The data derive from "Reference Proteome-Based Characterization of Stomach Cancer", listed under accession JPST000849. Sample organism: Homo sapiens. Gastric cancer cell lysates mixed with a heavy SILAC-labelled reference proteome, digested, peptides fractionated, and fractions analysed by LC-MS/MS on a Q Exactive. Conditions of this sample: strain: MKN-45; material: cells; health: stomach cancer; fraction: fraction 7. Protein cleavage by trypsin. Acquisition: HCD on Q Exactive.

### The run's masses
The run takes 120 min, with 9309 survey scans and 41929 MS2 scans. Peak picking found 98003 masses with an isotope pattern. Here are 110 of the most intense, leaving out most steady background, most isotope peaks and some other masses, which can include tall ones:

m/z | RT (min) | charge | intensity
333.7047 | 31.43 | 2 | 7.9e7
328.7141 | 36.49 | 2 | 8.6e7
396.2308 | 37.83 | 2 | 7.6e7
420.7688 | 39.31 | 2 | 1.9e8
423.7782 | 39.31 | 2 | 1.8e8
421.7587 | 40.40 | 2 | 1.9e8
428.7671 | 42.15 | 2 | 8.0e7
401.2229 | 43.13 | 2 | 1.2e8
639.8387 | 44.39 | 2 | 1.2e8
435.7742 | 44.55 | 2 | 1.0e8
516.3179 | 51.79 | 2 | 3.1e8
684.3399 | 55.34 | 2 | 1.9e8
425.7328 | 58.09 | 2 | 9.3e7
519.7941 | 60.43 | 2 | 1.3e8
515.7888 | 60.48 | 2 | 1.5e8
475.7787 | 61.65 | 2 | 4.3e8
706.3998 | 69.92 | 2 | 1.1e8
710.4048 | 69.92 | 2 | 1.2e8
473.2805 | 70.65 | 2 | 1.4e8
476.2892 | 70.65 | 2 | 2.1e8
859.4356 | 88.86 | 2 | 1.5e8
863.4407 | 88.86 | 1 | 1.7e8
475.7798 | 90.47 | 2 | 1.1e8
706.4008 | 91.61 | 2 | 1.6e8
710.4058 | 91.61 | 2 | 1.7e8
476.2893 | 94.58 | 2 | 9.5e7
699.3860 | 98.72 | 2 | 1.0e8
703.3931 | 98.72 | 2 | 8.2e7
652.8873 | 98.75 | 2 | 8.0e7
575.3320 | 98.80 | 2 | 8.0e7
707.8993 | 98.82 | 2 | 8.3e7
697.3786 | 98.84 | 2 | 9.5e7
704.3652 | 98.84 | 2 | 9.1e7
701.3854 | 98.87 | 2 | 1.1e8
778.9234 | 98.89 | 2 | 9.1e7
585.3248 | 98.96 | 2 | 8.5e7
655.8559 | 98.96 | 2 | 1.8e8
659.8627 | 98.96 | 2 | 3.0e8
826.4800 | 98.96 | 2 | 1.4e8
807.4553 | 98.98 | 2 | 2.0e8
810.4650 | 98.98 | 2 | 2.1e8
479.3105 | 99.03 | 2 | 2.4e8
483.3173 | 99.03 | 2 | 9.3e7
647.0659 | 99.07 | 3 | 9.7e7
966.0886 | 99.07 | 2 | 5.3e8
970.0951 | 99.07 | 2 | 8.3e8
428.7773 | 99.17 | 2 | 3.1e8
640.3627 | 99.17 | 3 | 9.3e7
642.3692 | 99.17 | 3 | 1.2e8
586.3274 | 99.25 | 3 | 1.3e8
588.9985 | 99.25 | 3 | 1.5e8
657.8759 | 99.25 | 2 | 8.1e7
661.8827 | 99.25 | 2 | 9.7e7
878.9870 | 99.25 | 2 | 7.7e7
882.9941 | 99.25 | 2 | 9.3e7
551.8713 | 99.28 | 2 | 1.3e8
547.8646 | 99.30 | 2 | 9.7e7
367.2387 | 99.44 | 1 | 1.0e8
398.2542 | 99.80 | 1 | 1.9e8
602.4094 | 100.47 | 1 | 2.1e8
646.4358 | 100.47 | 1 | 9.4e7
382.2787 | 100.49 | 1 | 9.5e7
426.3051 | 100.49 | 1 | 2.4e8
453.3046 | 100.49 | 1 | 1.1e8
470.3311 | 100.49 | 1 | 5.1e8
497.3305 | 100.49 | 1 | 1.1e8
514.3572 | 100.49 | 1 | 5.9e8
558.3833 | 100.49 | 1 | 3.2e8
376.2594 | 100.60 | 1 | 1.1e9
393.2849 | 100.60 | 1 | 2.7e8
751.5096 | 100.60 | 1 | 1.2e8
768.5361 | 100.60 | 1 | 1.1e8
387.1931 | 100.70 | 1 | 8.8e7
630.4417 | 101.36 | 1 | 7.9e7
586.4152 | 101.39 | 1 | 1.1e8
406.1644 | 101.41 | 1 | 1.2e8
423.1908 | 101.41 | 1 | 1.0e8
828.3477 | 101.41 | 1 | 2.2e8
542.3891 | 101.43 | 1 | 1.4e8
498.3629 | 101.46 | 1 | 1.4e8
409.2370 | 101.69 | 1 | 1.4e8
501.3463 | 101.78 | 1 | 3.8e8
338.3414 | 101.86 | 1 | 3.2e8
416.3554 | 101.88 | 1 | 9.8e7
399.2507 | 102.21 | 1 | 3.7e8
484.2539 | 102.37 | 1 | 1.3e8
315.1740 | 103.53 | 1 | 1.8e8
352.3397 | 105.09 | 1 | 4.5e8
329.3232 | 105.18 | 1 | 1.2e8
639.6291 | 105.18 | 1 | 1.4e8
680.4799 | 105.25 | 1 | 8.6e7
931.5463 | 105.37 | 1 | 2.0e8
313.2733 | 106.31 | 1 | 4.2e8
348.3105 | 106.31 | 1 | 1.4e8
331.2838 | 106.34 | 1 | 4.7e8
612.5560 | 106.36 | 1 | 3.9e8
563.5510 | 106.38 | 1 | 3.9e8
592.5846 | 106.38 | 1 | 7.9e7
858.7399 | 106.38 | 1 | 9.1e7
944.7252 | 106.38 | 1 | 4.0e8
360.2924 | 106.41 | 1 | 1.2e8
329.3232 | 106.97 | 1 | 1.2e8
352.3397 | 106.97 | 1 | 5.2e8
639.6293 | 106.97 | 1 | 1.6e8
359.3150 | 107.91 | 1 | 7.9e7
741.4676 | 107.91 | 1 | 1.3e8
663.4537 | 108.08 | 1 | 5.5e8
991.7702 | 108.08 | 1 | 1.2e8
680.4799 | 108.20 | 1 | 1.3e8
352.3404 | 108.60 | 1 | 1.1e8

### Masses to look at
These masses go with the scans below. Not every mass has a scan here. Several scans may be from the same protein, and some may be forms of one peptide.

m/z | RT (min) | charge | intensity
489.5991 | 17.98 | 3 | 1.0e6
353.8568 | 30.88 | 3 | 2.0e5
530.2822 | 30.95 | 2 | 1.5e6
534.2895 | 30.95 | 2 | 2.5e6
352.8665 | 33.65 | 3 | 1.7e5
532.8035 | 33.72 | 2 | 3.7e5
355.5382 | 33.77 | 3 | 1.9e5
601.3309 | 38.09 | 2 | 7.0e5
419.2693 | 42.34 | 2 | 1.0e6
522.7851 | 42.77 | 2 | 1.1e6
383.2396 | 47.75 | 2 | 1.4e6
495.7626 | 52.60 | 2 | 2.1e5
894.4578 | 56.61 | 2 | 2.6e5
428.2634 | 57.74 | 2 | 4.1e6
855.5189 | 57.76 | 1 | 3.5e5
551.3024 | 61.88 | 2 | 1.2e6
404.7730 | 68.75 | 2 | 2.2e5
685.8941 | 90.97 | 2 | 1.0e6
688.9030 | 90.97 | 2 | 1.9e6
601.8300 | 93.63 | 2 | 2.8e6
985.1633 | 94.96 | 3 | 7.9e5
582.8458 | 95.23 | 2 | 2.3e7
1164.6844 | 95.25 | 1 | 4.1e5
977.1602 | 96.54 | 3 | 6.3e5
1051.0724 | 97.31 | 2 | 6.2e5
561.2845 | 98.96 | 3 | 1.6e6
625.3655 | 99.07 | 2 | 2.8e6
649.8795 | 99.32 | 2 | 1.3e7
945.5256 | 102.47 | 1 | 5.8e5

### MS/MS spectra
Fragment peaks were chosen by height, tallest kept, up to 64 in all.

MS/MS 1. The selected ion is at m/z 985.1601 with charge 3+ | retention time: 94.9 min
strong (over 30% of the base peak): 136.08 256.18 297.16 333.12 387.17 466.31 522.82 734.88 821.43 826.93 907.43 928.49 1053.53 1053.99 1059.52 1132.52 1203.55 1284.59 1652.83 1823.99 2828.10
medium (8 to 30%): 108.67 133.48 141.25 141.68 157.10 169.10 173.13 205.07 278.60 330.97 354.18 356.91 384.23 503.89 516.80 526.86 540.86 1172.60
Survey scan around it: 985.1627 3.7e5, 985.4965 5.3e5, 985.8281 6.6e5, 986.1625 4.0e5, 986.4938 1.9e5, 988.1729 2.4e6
Interpreted peaks: 256.18 y2 +TK(+8.01), 466.31 y4 +PI, 928.49 y8, 1059.52 y9 +M, 1172.60 y10 +I, 734.88 y13^2+ +PAQ, 1652.83 y15 +PS, 826.93 y15^2+, 205.07 b2 +M(+15.99)G, 333.12 b3 +Q, 1284.59 b13-NH3, 169.10 internal PA, 297.16 internal PAQ, 136.08 imm. Y
Best match: M(+15.99)GQLGLGNQTDAVPSPAQIMYNGQPITK(+8.01) [strong]
From: Protein RCC2 (RCC2, Q9P258)

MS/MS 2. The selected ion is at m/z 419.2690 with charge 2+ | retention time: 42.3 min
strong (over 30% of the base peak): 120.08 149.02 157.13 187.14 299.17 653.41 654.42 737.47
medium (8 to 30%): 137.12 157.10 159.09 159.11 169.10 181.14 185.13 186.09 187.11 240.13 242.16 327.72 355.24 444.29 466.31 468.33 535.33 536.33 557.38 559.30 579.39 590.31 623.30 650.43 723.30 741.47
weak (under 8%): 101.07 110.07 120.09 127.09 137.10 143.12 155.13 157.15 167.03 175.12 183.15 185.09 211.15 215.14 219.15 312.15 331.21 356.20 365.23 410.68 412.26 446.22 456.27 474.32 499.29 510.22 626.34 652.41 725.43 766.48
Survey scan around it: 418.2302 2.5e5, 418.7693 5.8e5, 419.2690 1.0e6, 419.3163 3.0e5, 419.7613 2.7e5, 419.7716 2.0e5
Interpreted peaks: 155.13 y1 +K(+8.01), 242.16 y2 +S, 355.24 y3 +I, 468.33 y4 +L, 653.41 y6 +GQ, 185.13 b2 +AL, 137.12 y1-H2O, 157.13 a2, 299.17 internal LGQ, 412.26 internal LGQL, 101.07 imm. Q
Best match: ALGQLISK(+8.01) [very strong]
From: GPI-anchor transamidase component PIGT (PIGT, Q969N2)

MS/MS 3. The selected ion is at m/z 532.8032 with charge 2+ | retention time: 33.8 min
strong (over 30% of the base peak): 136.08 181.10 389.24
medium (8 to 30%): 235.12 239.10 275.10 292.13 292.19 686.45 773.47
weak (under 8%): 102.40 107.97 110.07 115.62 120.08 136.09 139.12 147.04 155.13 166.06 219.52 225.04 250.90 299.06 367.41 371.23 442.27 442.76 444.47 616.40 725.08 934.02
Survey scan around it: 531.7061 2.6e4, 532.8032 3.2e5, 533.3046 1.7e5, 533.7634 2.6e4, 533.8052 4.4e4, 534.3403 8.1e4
Interpreted peaks: 155.13 y1 +K(+8.01), 292.19 y2 +H, 389.24 y3 +P, 686.45 y6 +ALL, 773.47 y7 +S, 292.13 b2 +YQ, 371.23 y3-H2O, 442.76 y8-NH3^2+, 275.10 b2-NH3, 235.12 internal PH, 110.07 imm. H, 136.08 imm. Y
Best match: YQSALLPHK(+8.01) [very strong]
From: Transmembrane protein 126A (TMEM126A, Q9H061)

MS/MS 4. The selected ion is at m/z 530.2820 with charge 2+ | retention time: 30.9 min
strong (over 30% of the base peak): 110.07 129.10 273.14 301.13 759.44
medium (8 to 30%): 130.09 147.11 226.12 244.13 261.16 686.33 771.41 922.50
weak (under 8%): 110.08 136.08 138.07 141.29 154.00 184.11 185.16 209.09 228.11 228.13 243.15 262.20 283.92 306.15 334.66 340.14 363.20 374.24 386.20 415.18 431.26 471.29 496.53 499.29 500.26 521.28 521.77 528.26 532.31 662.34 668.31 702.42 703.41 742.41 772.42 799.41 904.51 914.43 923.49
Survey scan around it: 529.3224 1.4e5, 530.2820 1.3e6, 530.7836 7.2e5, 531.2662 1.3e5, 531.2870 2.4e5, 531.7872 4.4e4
Interpreted peaks: 147.11 y1 +K, 261.16 y2 +N, 374.24 y3 +L, 431.26 y4 +G, 532.31 y5 +T, 702.42 y7 +GL, 759.44 y8 +G, 922.50 y9 +Y, 301.13 b2 +HY, 415.18 b4 +GG, 528.26 b5 +L, 686.33 b7 +TG, 799.41 b8 +L, 129.10 y1-H2O, 130.09 y1-NH3, 243.15 y2-H2O, 244.13 y2-NH3, 742.41 y8-NH3, 340.14 b3-H2O, 306.15 b6-H2O^2+, 668.31 b7-H2O, 334.66 b7-H2O^2+, 273.14 a2, 500.26 a5, 521.28 precursor-H2O^2+, 521.77 precursor-NH3^2+, 228.13 internal LN, 386.20 internal TGLN, 110.07 imm. H, 136.08 imm. Y
Best match: HYGGLTGLNK [very strong]
From: Phosphoglycerate mutase 2 (PGAM2, P15259) (or a close relative)

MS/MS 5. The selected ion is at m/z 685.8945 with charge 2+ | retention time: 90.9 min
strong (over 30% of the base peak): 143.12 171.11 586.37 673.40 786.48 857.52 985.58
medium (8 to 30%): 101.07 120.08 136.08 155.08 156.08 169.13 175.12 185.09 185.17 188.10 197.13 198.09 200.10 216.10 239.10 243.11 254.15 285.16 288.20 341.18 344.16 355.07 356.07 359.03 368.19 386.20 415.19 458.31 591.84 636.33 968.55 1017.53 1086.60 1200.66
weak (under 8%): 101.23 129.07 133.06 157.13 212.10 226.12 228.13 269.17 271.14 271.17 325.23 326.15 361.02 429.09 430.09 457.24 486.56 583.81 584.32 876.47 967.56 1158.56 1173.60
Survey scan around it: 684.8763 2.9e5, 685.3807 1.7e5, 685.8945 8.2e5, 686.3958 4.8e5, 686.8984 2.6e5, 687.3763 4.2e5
Interpreted peaks: 175.12 y1 +R, 288.20 y2 +L, 458.31 y4 +GI, 673.40 y7 +SGA, 786.48 y8 +L, 857.52 y9 +A, 985.58 y10 +Q, 1200.66 y12 +NT, 171.11 b2 +AV, 285.16 b3 +N, 386.20 b4 +T, 271.17 y2-NH3, 968.55 y10-NH3, 591.84 y12-H2O^2+, 368.19 b4-H2O, 143.12 a2, 129.07 internal GA, 188.10 internal NT-CO, 198.09 internal NT-H2O, 200.10 internal QA, 216.10 internal NT, 326.15 internal NTQ-H2O, 344.16 internal NTQ, 415.19 internal NTQA, 101.07 imm. Q
Best match: AVNTQALSGAGILR [very strong]
From: Sorting nexin-2 (SNX2, O60749)

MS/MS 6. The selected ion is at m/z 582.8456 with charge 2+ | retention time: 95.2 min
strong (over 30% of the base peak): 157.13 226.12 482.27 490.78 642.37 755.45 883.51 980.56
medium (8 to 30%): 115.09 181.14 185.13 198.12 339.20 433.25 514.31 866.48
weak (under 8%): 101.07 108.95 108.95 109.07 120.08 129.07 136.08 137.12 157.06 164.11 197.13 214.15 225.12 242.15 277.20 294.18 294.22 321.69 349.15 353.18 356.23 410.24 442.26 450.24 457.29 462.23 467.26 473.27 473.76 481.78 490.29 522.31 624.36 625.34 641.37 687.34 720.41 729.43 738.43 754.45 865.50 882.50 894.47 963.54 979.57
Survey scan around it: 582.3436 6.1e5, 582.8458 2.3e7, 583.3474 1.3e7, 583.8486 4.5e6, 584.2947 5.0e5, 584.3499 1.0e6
Interpreted peaks: 181.14 y1 +R(+6.02), 294.22 y2 +L, 457.29 y3 +Y, 514.31 y4 +G, 642.37 y5 +Q, 321.69 y5^2+, 755.45 y6 +L, 883.51 y7 +Q, 442.26 y7^2+, 980.56 y8 +P, 490.78 y8^2+, 185.13 b2 +AI, 410.24 b4 +PQ, 164.11 y1-NH3, 277.20 y2-NH3, 625.34 y5-NH3, 738.43 y6-NH3, 866.48 y7-NH3, 963.54 y8-NH3, 482.27 y8-NH3^2+, 157.13 a2, 198.12 internal PQ-CO, 214.15 internal QL-CO, 226.12 internal PQ, 242.15 internal QL, 339.20 internal IPQ, 349.15 internal QGY, 462.23 internal LQGY, 467.26 internal PQLQ, 687.34 internal PQLQGY, 101.07 imm. Q, 136.08 imm. Y
Best match: AIPQLQGYLR(+6.02) [very strong]
From: Large ribosomal subunit protein eL6 (RPL6, Q02878)

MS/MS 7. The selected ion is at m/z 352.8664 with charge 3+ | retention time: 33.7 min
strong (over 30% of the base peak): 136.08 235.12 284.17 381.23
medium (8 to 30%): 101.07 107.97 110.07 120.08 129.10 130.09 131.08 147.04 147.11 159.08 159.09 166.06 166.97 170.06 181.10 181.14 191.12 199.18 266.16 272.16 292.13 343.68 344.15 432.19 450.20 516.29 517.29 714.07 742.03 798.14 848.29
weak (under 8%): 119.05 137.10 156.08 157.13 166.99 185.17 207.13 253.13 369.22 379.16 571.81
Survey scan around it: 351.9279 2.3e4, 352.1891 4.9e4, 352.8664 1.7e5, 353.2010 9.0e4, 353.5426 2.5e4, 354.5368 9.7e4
Relative to scan 3, the neutral mass is about 8.01 Da lighter. The peaks in common include scan 3's b2. Moved by the same mass: that scan's y1 to 147.11, y2 to 284.17, y3 to 381.23.
Interpreted peaks: 147.11 y1 +K, 284.17 y2 +H, 381.23 y3 +P, 191.12 y3^2+, 292.13 b2 +YQ, 379.16 b3 +S, 450.20 b4 +A, 129.10 y1-H2O, 130.09 y1-NH3, 266.16 y2-H2O, 432.19 b4-H2O, 131.08 internal SA-CO, 159.08 internal SA, 207.13 internal PH-CO, 235.12 internal PH, 272.16 internal SAL, 101.07 imm. Q, 110.07 imm. H, 136.08 imm. Y
Best match: YQSALLPHK [very strong]
From: Transmembrane protein 126A (TMEM126A, Q9H061)

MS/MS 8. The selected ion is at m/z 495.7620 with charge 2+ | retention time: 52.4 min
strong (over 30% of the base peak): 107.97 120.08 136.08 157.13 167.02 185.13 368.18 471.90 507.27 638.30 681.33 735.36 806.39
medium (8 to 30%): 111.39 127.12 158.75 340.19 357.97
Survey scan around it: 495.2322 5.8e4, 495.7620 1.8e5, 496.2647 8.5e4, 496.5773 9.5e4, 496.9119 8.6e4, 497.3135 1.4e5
Interpreted peaks: 507.27 y3 +YYR(+6.02), 638.30 y4 +M, 735.36 y5 +P, 368.18 y5^2+, 806.39 y6 +A, 185.13 b2 +AL, 157.13 a2, 136.08 imm. Y
Best match: ALAPMYYR(+6.02) [very strong]
From: Ras-related protein Rab-22A (RAB22A, Q9UL26)

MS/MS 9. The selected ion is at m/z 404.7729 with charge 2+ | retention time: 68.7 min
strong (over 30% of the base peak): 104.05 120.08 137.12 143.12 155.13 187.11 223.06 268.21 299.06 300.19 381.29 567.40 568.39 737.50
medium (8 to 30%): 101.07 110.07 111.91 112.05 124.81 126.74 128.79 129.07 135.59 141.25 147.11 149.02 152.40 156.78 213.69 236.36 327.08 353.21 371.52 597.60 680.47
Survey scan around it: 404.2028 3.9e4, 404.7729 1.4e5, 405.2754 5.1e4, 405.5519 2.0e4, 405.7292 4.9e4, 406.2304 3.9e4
Interpreted peaks: 155.13 y1 +K(+8.01), 268.21 y2 +L, 381.29 y3 +L, 567.40 y5 +SV, 680.47 y6 +L, 737.50 y7 +G, 129.07 b2 +AG, 137.12 y1-H2O, 101.07 a2, 300.19 internal LSV
Best match: AGLSVLLK(+8.01) [very strong]
From: GPI-anchor transamidase component PIGT (PIGT, Q969N2)

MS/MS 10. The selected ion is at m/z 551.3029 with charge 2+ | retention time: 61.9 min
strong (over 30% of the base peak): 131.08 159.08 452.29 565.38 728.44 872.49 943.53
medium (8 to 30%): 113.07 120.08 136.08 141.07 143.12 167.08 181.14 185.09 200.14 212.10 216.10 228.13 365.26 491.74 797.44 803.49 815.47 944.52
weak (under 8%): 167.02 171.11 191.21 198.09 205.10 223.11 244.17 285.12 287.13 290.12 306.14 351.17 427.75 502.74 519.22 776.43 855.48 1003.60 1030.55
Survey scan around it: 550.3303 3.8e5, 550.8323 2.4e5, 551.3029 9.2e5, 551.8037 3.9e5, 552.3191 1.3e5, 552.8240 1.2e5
Interpreted peaks: 181.14 y1 +R(+6.02), 365.26 y3 +AL, 452.29 y4 +S, 565.38 y5 +I, 728.44 y6 +Y, 815.47 y7 +S, 872.49 y8 +G, 943.53 y9 +A, 159.08 b2 +AS, 287.13 b4 +AG, 427.75 y8-H2O^2+, 141.07 b2-H2O, 212.10 b3-H2O, 519.22 b6-H2O, 131.08 a2, 198.09 internal SAG-H2O, 216.10 internal SAG, 136.08 imm. Y
Best match: ASAGSYISALR(+6.02) [very strong]
From: Proteasome subunit beta type-8 (PSMB8, P28062)

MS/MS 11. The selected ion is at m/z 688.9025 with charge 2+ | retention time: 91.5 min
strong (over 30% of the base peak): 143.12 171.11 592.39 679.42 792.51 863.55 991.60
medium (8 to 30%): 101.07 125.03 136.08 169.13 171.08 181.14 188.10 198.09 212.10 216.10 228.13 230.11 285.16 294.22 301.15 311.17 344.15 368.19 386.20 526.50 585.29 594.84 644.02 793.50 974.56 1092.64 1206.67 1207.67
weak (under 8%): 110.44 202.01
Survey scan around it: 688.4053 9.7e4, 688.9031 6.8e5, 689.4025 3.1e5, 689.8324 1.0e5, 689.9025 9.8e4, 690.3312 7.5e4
Relative to scan 5, this peptide measures about 6.02 Da heavier. Recurring here: scan 5's b2, b3 and b4. Shifted by that mass: scan 5's y1 to 181.14, y2 to 294.22, y7 to 679.42, y8 to 792.51, y9 to 863.55.
Interpreted peaks: 181.14 y1 +R(+6.02), 294.22 y2 +L, 592.39 y6, 679.42 y7 +S, 792.51 y8 +L, 863.55 y9 +A, 991.60 y10 +Q, 1092.64 y11 +T, 1206.67 y12 +N, 171.11 b2 +AV, 285.16 b3 +N, 386.20 b4 +T, 585.29 b6 +QA, 974.56 y10-NH3, 594.84 y12-H2O^2+, 368.19 b4-H2O, 143.12 a2, 188.10 internal NT-CO, 198.09 internal NT-H2O, 212.10 internal TQ-H2O, 216.10 internal NT, 230.11 internal TQ, 301.15 internal TQA, 344.15 internal NTQ, 101.07 imm. Q
Best match: AVNTQALSGAGILR(+6.02) [very strong]
From: Sorting nexin-2 (SNX2, O60749)

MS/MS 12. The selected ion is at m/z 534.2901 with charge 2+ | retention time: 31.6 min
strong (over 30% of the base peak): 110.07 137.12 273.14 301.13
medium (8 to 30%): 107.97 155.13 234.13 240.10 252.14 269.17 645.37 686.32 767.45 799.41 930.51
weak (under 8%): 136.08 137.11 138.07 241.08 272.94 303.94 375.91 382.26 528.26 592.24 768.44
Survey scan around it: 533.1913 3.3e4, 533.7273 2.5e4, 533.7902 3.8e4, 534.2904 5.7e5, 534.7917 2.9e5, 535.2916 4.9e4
Against scan 4, the neutral mass is about 8.02 Da heavier. Recurring here: scan 4's b2, b5, b7 and b8. Moved by the same mass: that scan's y1 to 155.13, y2 to 269.17, y3 to 382.26, y8 to 767.45, y9 to 930.51.
Interpreted peaks: 155.13 y1 +K(+8.01), 269.17 y2 +N, 382.26 y3 +L, 767.45 y8, 930.51 y9 +Y, 301.13 b2 +HY, 528.26 b5 +GGL, 686.32 b7 +TG, 799.41 b8 +L, 137.12 y1-H2O, 252.14 y2-NH3, 273.14 a2, 110.07 imm. H, 136.08 imm. Y
Best match: HYGGLTGLNK(+8.01) [very strong]
From: Phosphoglycerate mutase 2 (PGAM2, P15259) (or a close relative)

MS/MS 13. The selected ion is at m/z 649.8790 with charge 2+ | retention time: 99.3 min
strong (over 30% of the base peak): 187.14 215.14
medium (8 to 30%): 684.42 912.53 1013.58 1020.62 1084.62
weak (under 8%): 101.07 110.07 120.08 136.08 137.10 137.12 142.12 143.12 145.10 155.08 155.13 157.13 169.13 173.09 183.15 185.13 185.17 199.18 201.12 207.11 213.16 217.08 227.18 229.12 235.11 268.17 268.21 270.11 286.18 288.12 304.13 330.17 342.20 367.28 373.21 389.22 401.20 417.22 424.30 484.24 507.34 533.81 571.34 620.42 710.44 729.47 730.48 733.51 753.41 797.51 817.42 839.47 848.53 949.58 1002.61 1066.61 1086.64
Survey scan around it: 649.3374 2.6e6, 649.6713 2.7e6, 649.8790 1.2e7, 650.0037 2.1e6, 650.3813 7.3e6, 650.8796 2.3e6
Interpreted peaks: 155.13 y1 +K(+8.01), 268.21 y2 +L, 367.28 y3 +V, 424.30 y4 +G, 571.34 y5 +M(+15.99), 684.42 y6 +L, 797.51 y7 +I, 912.53 y8 +D, 1013.58 y9 +T, 1084.62 y10 +A, 215.14 b2 +TL, 286.18 b3 +A, 137.12 y1-H2O, 507.34 y5-CH4SO, 620.42 y6-CH4SO, 733.51 y7-CH4SO, 848.53 y8-CH4SO, 949.58 y9-CH4SO, 1020.62 y10-CH4SO, 1066.61 y10-H2O, 533.81 y10-H2O^2+, 268.17 b3-H2O, 484.24 b5-H2O, 187.14 a2, 145.10 internal AT-CO, 155.08 internal AT-H2O, 157.13 internal LA-CO, 173.09 internal AT, 185.13 internal LA, 185.17 internal VL-CO, 199.18 internal IL-CO, 201.12 internal DI-CO, 213.16 internal VL, 217.08 internal TD, 227.18 internal IL, 229.12 internal DI, 270.11 internal ATD-H2O, 288.12 internal ATD, 304.13 internal M(+15.99)GV, 330.17 internal TDI, 342.20 internal DIL, 401.20 internal LATD, 417.22 internal LM(+15.99)GV
Best match: TLATDILM(+15.99)GVLK(+8.01) [very strong]
From: ATP-dependent RNA helicase DHX15 (DHX15, O43143)

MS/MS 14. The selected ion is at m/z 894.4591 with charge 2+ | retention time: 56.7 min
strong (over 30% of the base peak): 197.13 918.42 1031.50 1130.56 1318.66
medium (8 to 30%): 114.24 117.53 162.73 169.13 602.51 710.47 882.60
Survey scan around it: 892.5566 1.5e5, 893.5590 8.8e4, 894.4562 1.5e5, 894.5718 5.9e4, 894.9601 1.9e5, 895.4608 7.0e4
Interpreted peaks: 918.42 y10, 1031.50 y11 +L, 1130.56 y12 +V, 1318.66 y14 +ST, 169.13 internal PV-CO, 197.13 internal PV
Best match: SSPVVSTVLSGSSGSSSTR(+6.02) [weak]
From: Protein transport protein Sec24B (SEC24B, O95487), if the peptide is right

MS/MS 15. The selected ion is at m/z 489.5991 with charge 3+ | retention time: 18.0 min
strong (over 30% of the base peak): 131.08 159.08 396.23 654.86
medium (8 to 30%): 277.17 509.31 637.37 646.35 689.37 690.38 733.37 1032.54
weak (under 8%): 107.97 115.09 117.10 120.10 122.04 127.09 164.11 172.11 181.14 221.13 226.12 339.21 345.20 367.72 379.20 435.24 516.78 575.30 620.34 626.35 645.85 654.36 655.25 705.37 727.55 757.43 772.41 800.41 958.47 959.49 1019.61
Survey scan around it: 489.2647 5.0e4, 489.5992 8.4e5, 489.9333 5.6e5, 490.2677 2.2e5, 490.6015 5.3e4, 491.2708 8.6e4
Interpreted peaks: 181.14 y1 +R(+6.02), 339.21 y3 +TG, 396.23 y4 +G, 509.31 y5 +L, 637.37 y6 +Q, 367.72 y7^2+ +P, 1032.54 y11, 516.78 y11^2+, 626.35 y13^2+ +GR(+6.02), 654.86 y14^2+ +G, 690.38 y15^2+ +A, 159.08 b2 +SA, 435.24 b5 +GGR(+6.02), 733.37 b9, 958.47 b11 +PQ, 164.11 y1-NH3, 221.13 y2-NH3, 379.20 y4-NH3, 620.34 y6-NH3, 645.85 y14-H2O^2+, 646.35 y14-NH3^2+, 131.08 a2, 705.37 a9, 226.12 internal PQ, 277.17 internal GGR(+6.02)
Best match: SAGGR(+6.02)PGSGPQLGTGR(+6.02) [very strong]
From: PDZ domain-containing protein GIPC1 (GIPC1, O14908)

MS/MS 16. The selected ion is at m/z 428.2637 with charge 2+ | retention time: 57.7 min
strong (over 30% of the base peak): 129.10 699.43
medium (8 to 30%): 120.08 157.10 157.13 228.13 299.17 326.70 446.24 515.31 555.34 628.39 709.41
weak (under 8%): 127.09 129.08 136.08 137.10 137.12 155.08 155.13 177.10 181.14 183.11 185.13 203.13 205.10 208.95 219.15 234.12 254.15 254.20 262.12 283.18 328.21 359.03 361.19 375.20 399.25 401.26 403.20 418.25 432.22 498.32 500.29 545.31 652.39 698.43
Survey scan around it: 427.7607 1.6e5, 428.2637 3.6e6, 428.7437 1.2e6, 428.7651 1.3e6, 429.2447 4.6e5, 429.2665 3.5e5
Interpreted peaks: 155.13 y1 +K(+8.01), 254.20 y2 +V, 401.26 y3 +F, 515.31 y4 +N, 628.39 y5 +I, 699.43 y6 +A, 157.10 b2 +GV, 228.13 b3 +A, 137.12 y1-H2O, 129.10 a2, 157.13 internal AI-CO, 185.13 internal AI, 234.12 internal NF-CO, 262.12 internal NF, 299.17 internal AIN, 361.19 internal NFV, 375.20 internal INF, 446.24 internal AINF, 120.08 imm. F
Best match: GVAINFVK(+8.01) [very strong]
From: Eukaryotic initiation factor 4A-III (EIF4A3, P38919)

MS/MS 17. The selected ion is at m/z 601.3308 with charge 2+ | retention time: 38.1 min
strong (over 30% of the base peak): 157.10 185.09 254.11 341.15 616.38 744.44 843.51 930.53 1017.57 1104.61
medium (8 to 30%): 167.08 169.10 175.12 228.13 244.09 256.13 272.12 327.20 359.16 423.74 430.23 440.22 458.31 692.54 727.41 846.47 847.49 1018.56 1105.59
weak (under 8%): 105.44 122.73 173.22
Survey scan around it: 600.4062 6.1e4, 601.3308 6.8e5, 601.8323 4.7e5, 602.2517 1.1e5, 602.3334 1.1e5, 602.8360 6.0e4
Interpreted peaks: 175.12 y1 +R, 458.31 y4 +GLI, 616.38 y6 +GT, 744.44 y7 +Q, 843.51 y8 +V, 930.53 y9 +S, 1017.57 y10 +S, 1104.61 y11 +S, 185.09 b2 +PS, 272.12 b3 +S, 359.16 b4 +S, 727.41 y7-NH3, 167.08 b2-H2O, 254.11 b3-H2O, 341.15 b4-H2O, 440.22 b5-H2O, 157.10 a2, 228.13 internal VQ
Best match: PSSSVQGTGLIR [very strong]
From: Rho GTPase-activating protein 12 (ARHGAP12, Q8IWW6)

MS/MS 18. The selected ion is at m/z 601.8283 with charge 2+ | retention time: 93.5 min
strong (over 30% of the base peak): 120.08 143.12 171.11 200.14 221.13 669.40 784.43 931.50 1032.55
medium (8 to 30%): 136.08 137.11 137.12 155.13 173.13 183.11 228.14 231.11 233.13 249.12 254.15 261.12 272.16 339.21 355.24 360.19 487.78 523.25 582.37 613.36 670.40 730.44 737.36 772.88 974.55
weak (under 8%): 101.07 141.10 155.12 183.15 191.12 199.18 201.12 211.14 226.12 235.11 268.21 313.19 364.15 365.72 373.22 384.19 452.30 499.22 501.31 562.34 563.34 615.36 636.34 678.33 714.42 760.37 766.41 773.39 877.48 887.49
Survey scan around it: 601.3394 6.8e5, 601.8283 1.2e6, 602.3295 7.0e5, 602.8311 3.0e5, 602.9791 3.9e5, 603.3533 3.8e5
Interpreted peaks: 155.13 y1 +K(+8.01), 268.21 y2 +I, 355.24 y3 +S, 582.37 y6 +GGI, 669.40 y7 +S, 784.43 y8 +D, 931.50 y9 +F, 1032.55 y10 +T, 171.11 b2 +GI, 272.16 b3 +T, 137.12 y1-H2O, 766.41 y8-H2O, 254.15 b3-H2O, 143.12 a2, 173.13 internal IS-CO, 183.11 internal IS-H2O, 201.12 internal IS, 221.13 internal TF-CO, 228.14 internal GGI, 231.11 internal TF-H2O, 249.12 internal TF, 364.15 internal TFD, 120.08 imm. F
Best match: GITFDSGGISIK(+8.01) [very strong]
From: Cytosol aminopeptidase (LAP3, P28838)

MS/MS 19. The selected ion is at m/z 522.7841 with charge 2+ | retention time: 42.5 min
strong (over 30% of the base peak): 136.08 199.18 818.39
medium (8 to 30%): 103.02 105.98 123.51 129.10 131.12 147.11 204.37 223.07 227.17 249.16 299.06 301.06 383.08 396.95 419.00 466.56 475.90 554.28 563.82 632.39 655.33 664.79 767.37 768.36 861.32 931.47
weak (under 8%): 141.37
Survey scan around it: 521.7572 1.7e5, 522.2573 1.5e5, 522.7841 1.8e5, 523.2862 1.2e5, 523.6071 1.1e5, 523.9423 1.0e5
Interpreted peaks: 554.28 y5, 655.33 y6 +T, 818.39 y7 +Y, 931.47 y8 +I, 227.17 b2 +LI, 199.18 a2, 136.08 imm. Y
Best match: LIYTGNMAR(+6.02) [very strong]
From: Transmembrane protein 70, mitochondrial (TMEM70, Q9BUB7)

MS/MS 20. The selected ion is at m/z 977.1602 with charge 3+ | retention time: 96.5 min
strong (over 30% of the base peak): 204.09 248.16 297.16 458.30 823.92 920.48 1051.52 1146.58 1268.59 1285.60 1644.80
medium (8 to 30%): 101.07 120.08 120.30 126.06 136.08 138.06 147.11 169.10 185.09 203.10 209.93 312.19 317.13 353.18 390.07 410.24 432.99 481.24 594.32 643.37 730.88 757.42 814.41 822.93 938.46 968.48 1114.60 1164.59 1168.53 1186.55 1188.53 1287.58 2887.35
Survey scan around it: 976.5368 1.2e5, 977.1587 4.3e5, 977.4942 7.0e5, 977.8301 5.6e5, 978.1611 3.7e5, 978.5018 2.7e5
Interpreted peaks: 147.11 y1 +K, 248.16 y2 +T, 458.30 y4 +PI, 643.37 y6 +GQ, 757.42 y7 +N, 920.48 y8 +Y, 1051.52 y9 +M, 1164.59 y10 +I, 730.88 y13^2+ +PAQ, 822.93 y15^2+ +PS, 317.13 b3 +MGQ, 1186.55 b12, 1285.60 b13 +V, 1146.58 y10-H2O, 814.41 y15-NH3^2+, 1168.53 b12-H2O, 1268.59 b13-NH3, 169.10 internal PA, 185.09 internal PS, 297.16 internal PAQ, 312.19 internal PIT, 353.18 internal PSPA, 481.24 internal PSPAQ, 594.32 internal PSPAQI, 101.07 imm. Q, 136.08 imm. Y
Best match: MGQLGLGNQTDAVPSPAQIMYNGQPITK [strong]
From: Protein RCC2 (RCC2, Q9P258)

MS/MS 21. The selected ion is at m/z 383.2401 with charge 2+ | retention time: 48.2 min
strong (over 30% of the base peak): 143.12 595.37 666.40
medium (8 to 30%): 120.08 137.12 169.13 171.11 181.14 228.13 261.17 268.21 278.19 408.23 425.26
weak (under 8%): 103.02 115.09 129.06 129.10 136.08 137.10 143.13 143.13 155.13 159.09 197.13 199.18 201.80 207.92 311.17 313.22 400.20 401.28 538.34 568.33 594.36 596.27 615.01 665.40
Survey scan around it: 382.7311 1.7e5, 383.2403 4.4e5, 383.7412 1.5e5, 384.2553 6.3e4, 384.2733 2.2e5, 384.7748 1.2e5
Interpreted peaks: 181.14 y1 +R(+6.02), 278.19 y2 +P, 425.26 y3 +F, 538.34 y4 +I, 595.37 y5 +G, 666.40 y6 +A, 171.11 b2 +VA, 228.13 b3 +G, 261.17 y2-NH3, 408.23 y3-NH3, 143.12 a2, 129.06 internal AG, 120.08 imm. F
Best match: VAGIFPR(+6.02) [very strong]
From: Putative lipid scramblase CLPTM1 (CLPTM1, O96005)

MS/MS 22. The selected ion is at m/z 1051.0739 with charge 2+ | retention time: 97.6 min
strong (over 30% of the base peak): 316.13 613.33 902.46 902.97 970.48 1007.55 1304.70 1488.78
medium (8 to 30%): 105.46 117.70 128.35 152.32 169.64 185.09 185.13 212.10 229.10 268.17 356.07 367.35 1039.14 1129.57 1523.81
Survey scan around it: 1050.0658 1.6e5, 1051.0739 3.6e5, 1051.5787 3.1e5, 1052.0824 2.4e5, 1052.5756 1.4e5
Interpreted peaks: 1304.70 y13, 902.46 y18^2+, 185.13 b2 +LA, 613.33 b6, 1007.55 b10, 1488.78 b15
Best match: LALPMSPSPLSPSPIPSPNAK [strong]
From: Tumor necrosis factor receptor superfamily member 21 (TNFRSF21, O75509)

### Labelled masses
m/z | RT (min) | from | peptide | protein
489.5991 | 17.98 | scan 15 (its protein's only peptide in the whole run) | SAGGR(+6.02)PGSGPQLGTGR(+6.02) | GIPC1 (rests on one peptide)
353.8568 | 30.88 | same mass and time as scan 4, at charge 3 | HYGGLTGLNK | PGAM2 (or a close relative)
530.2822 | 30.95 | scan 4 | HYGGLTGLNK | PGAM2 (or a close relative)
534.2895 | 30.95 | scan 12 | HYGGLTGLNK(+8.01) | PGAM2 (or a close relative)
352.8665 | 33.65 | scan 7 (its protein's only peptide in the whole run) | YQSALLPHK | TMEM126A (rests on one peptide)
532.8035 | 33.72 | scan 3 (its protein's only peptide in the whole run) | YQSALLPHK(+8.01) | TMEM126A (rests on one peptide)
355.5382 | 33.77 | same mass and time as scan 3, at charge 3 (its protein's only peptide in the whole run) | YQSALLPHK(+8.01) | TMEM126A (rests on one peptide)
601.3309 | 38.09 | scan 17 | PSSSVQGTGLIR | ARHGAP12
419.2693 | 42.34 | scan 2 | ALGQLISK(+8.01) | PIGT
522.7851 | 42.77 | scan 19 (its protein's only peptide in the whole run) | LIYTGNMAR(+6.02) | TMEM70 (rests on one peptide)
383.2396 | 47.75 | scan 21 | VAGIFPR(+6.02) | CLPTM1
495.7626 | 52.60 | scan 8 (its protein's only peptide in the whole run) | ALAPMYYR(+6.02) | RAB22A (rests on one peptide)
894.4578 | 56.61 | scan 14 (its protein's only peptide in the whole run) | SSPVVSTVLSGSSGSSSTR(+6.02) (uncertain) | SEC24B, if the peptide is right (rests on one peptide)
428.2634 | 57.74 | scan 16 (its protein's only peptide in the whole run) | GVAINFVK(+8.01) | EIF4A3 (rests on one peptide)
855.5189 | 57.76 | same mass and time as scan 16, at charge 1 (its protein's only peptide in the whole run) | GVAINFVK(+8.01) | EIF4A3 (rests on one peptide)
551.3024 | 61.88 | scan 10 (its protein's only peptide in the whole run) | ASAGSYISALR(+6.02) | PSMB8 (rests on one peptide)
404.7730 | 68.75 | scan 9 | AGLSVLLK(+8.01) | PIGT
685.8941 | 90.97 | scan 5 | AVNTQALSGAGILR | SNX2
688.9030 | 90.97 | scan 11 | AVNTQALSGAGILR(+6.02) | SNX2
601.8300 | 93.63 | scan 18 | GITFDSGGISIK(+8.01) | LAP3
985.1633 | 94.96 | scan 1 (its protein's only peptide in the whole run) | M(+15.99)GQLGLGNQTDAVPSPAQIMYNGQPITK(+8.01) | RCC2 (rests on one peptide)
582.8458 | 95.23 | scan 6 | AIPQLQGYLR(+6.02) | RPL6
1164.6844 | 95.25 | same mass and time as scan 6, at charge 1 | AIPQLQGYLR(+6.02) | RPL6
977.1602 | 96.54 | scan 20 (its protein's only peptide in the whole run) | MGQLGLGNQTDAVPSPAQIMYNGQPITK | RCC2 (rests on one peptide)
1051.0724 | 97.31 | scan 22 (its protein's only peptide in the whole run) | LALPMSPSPLSPSPIPSPNAK | TNFRSF21 (rests on one peptide)
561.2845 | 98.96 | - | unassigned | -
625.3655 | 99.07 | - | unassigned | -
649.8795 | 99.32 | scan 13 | TLATDILM(+15.99)GVLK(+8.01) | DHX15
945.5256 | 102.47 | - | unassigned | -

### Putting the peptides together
- Scans 2 and 9: 2 peptides of GPI-anchor transamidase component PIGT (PIGT, Q969N2). These scans cover residues 72-79 and 199-206 of its 578 residues.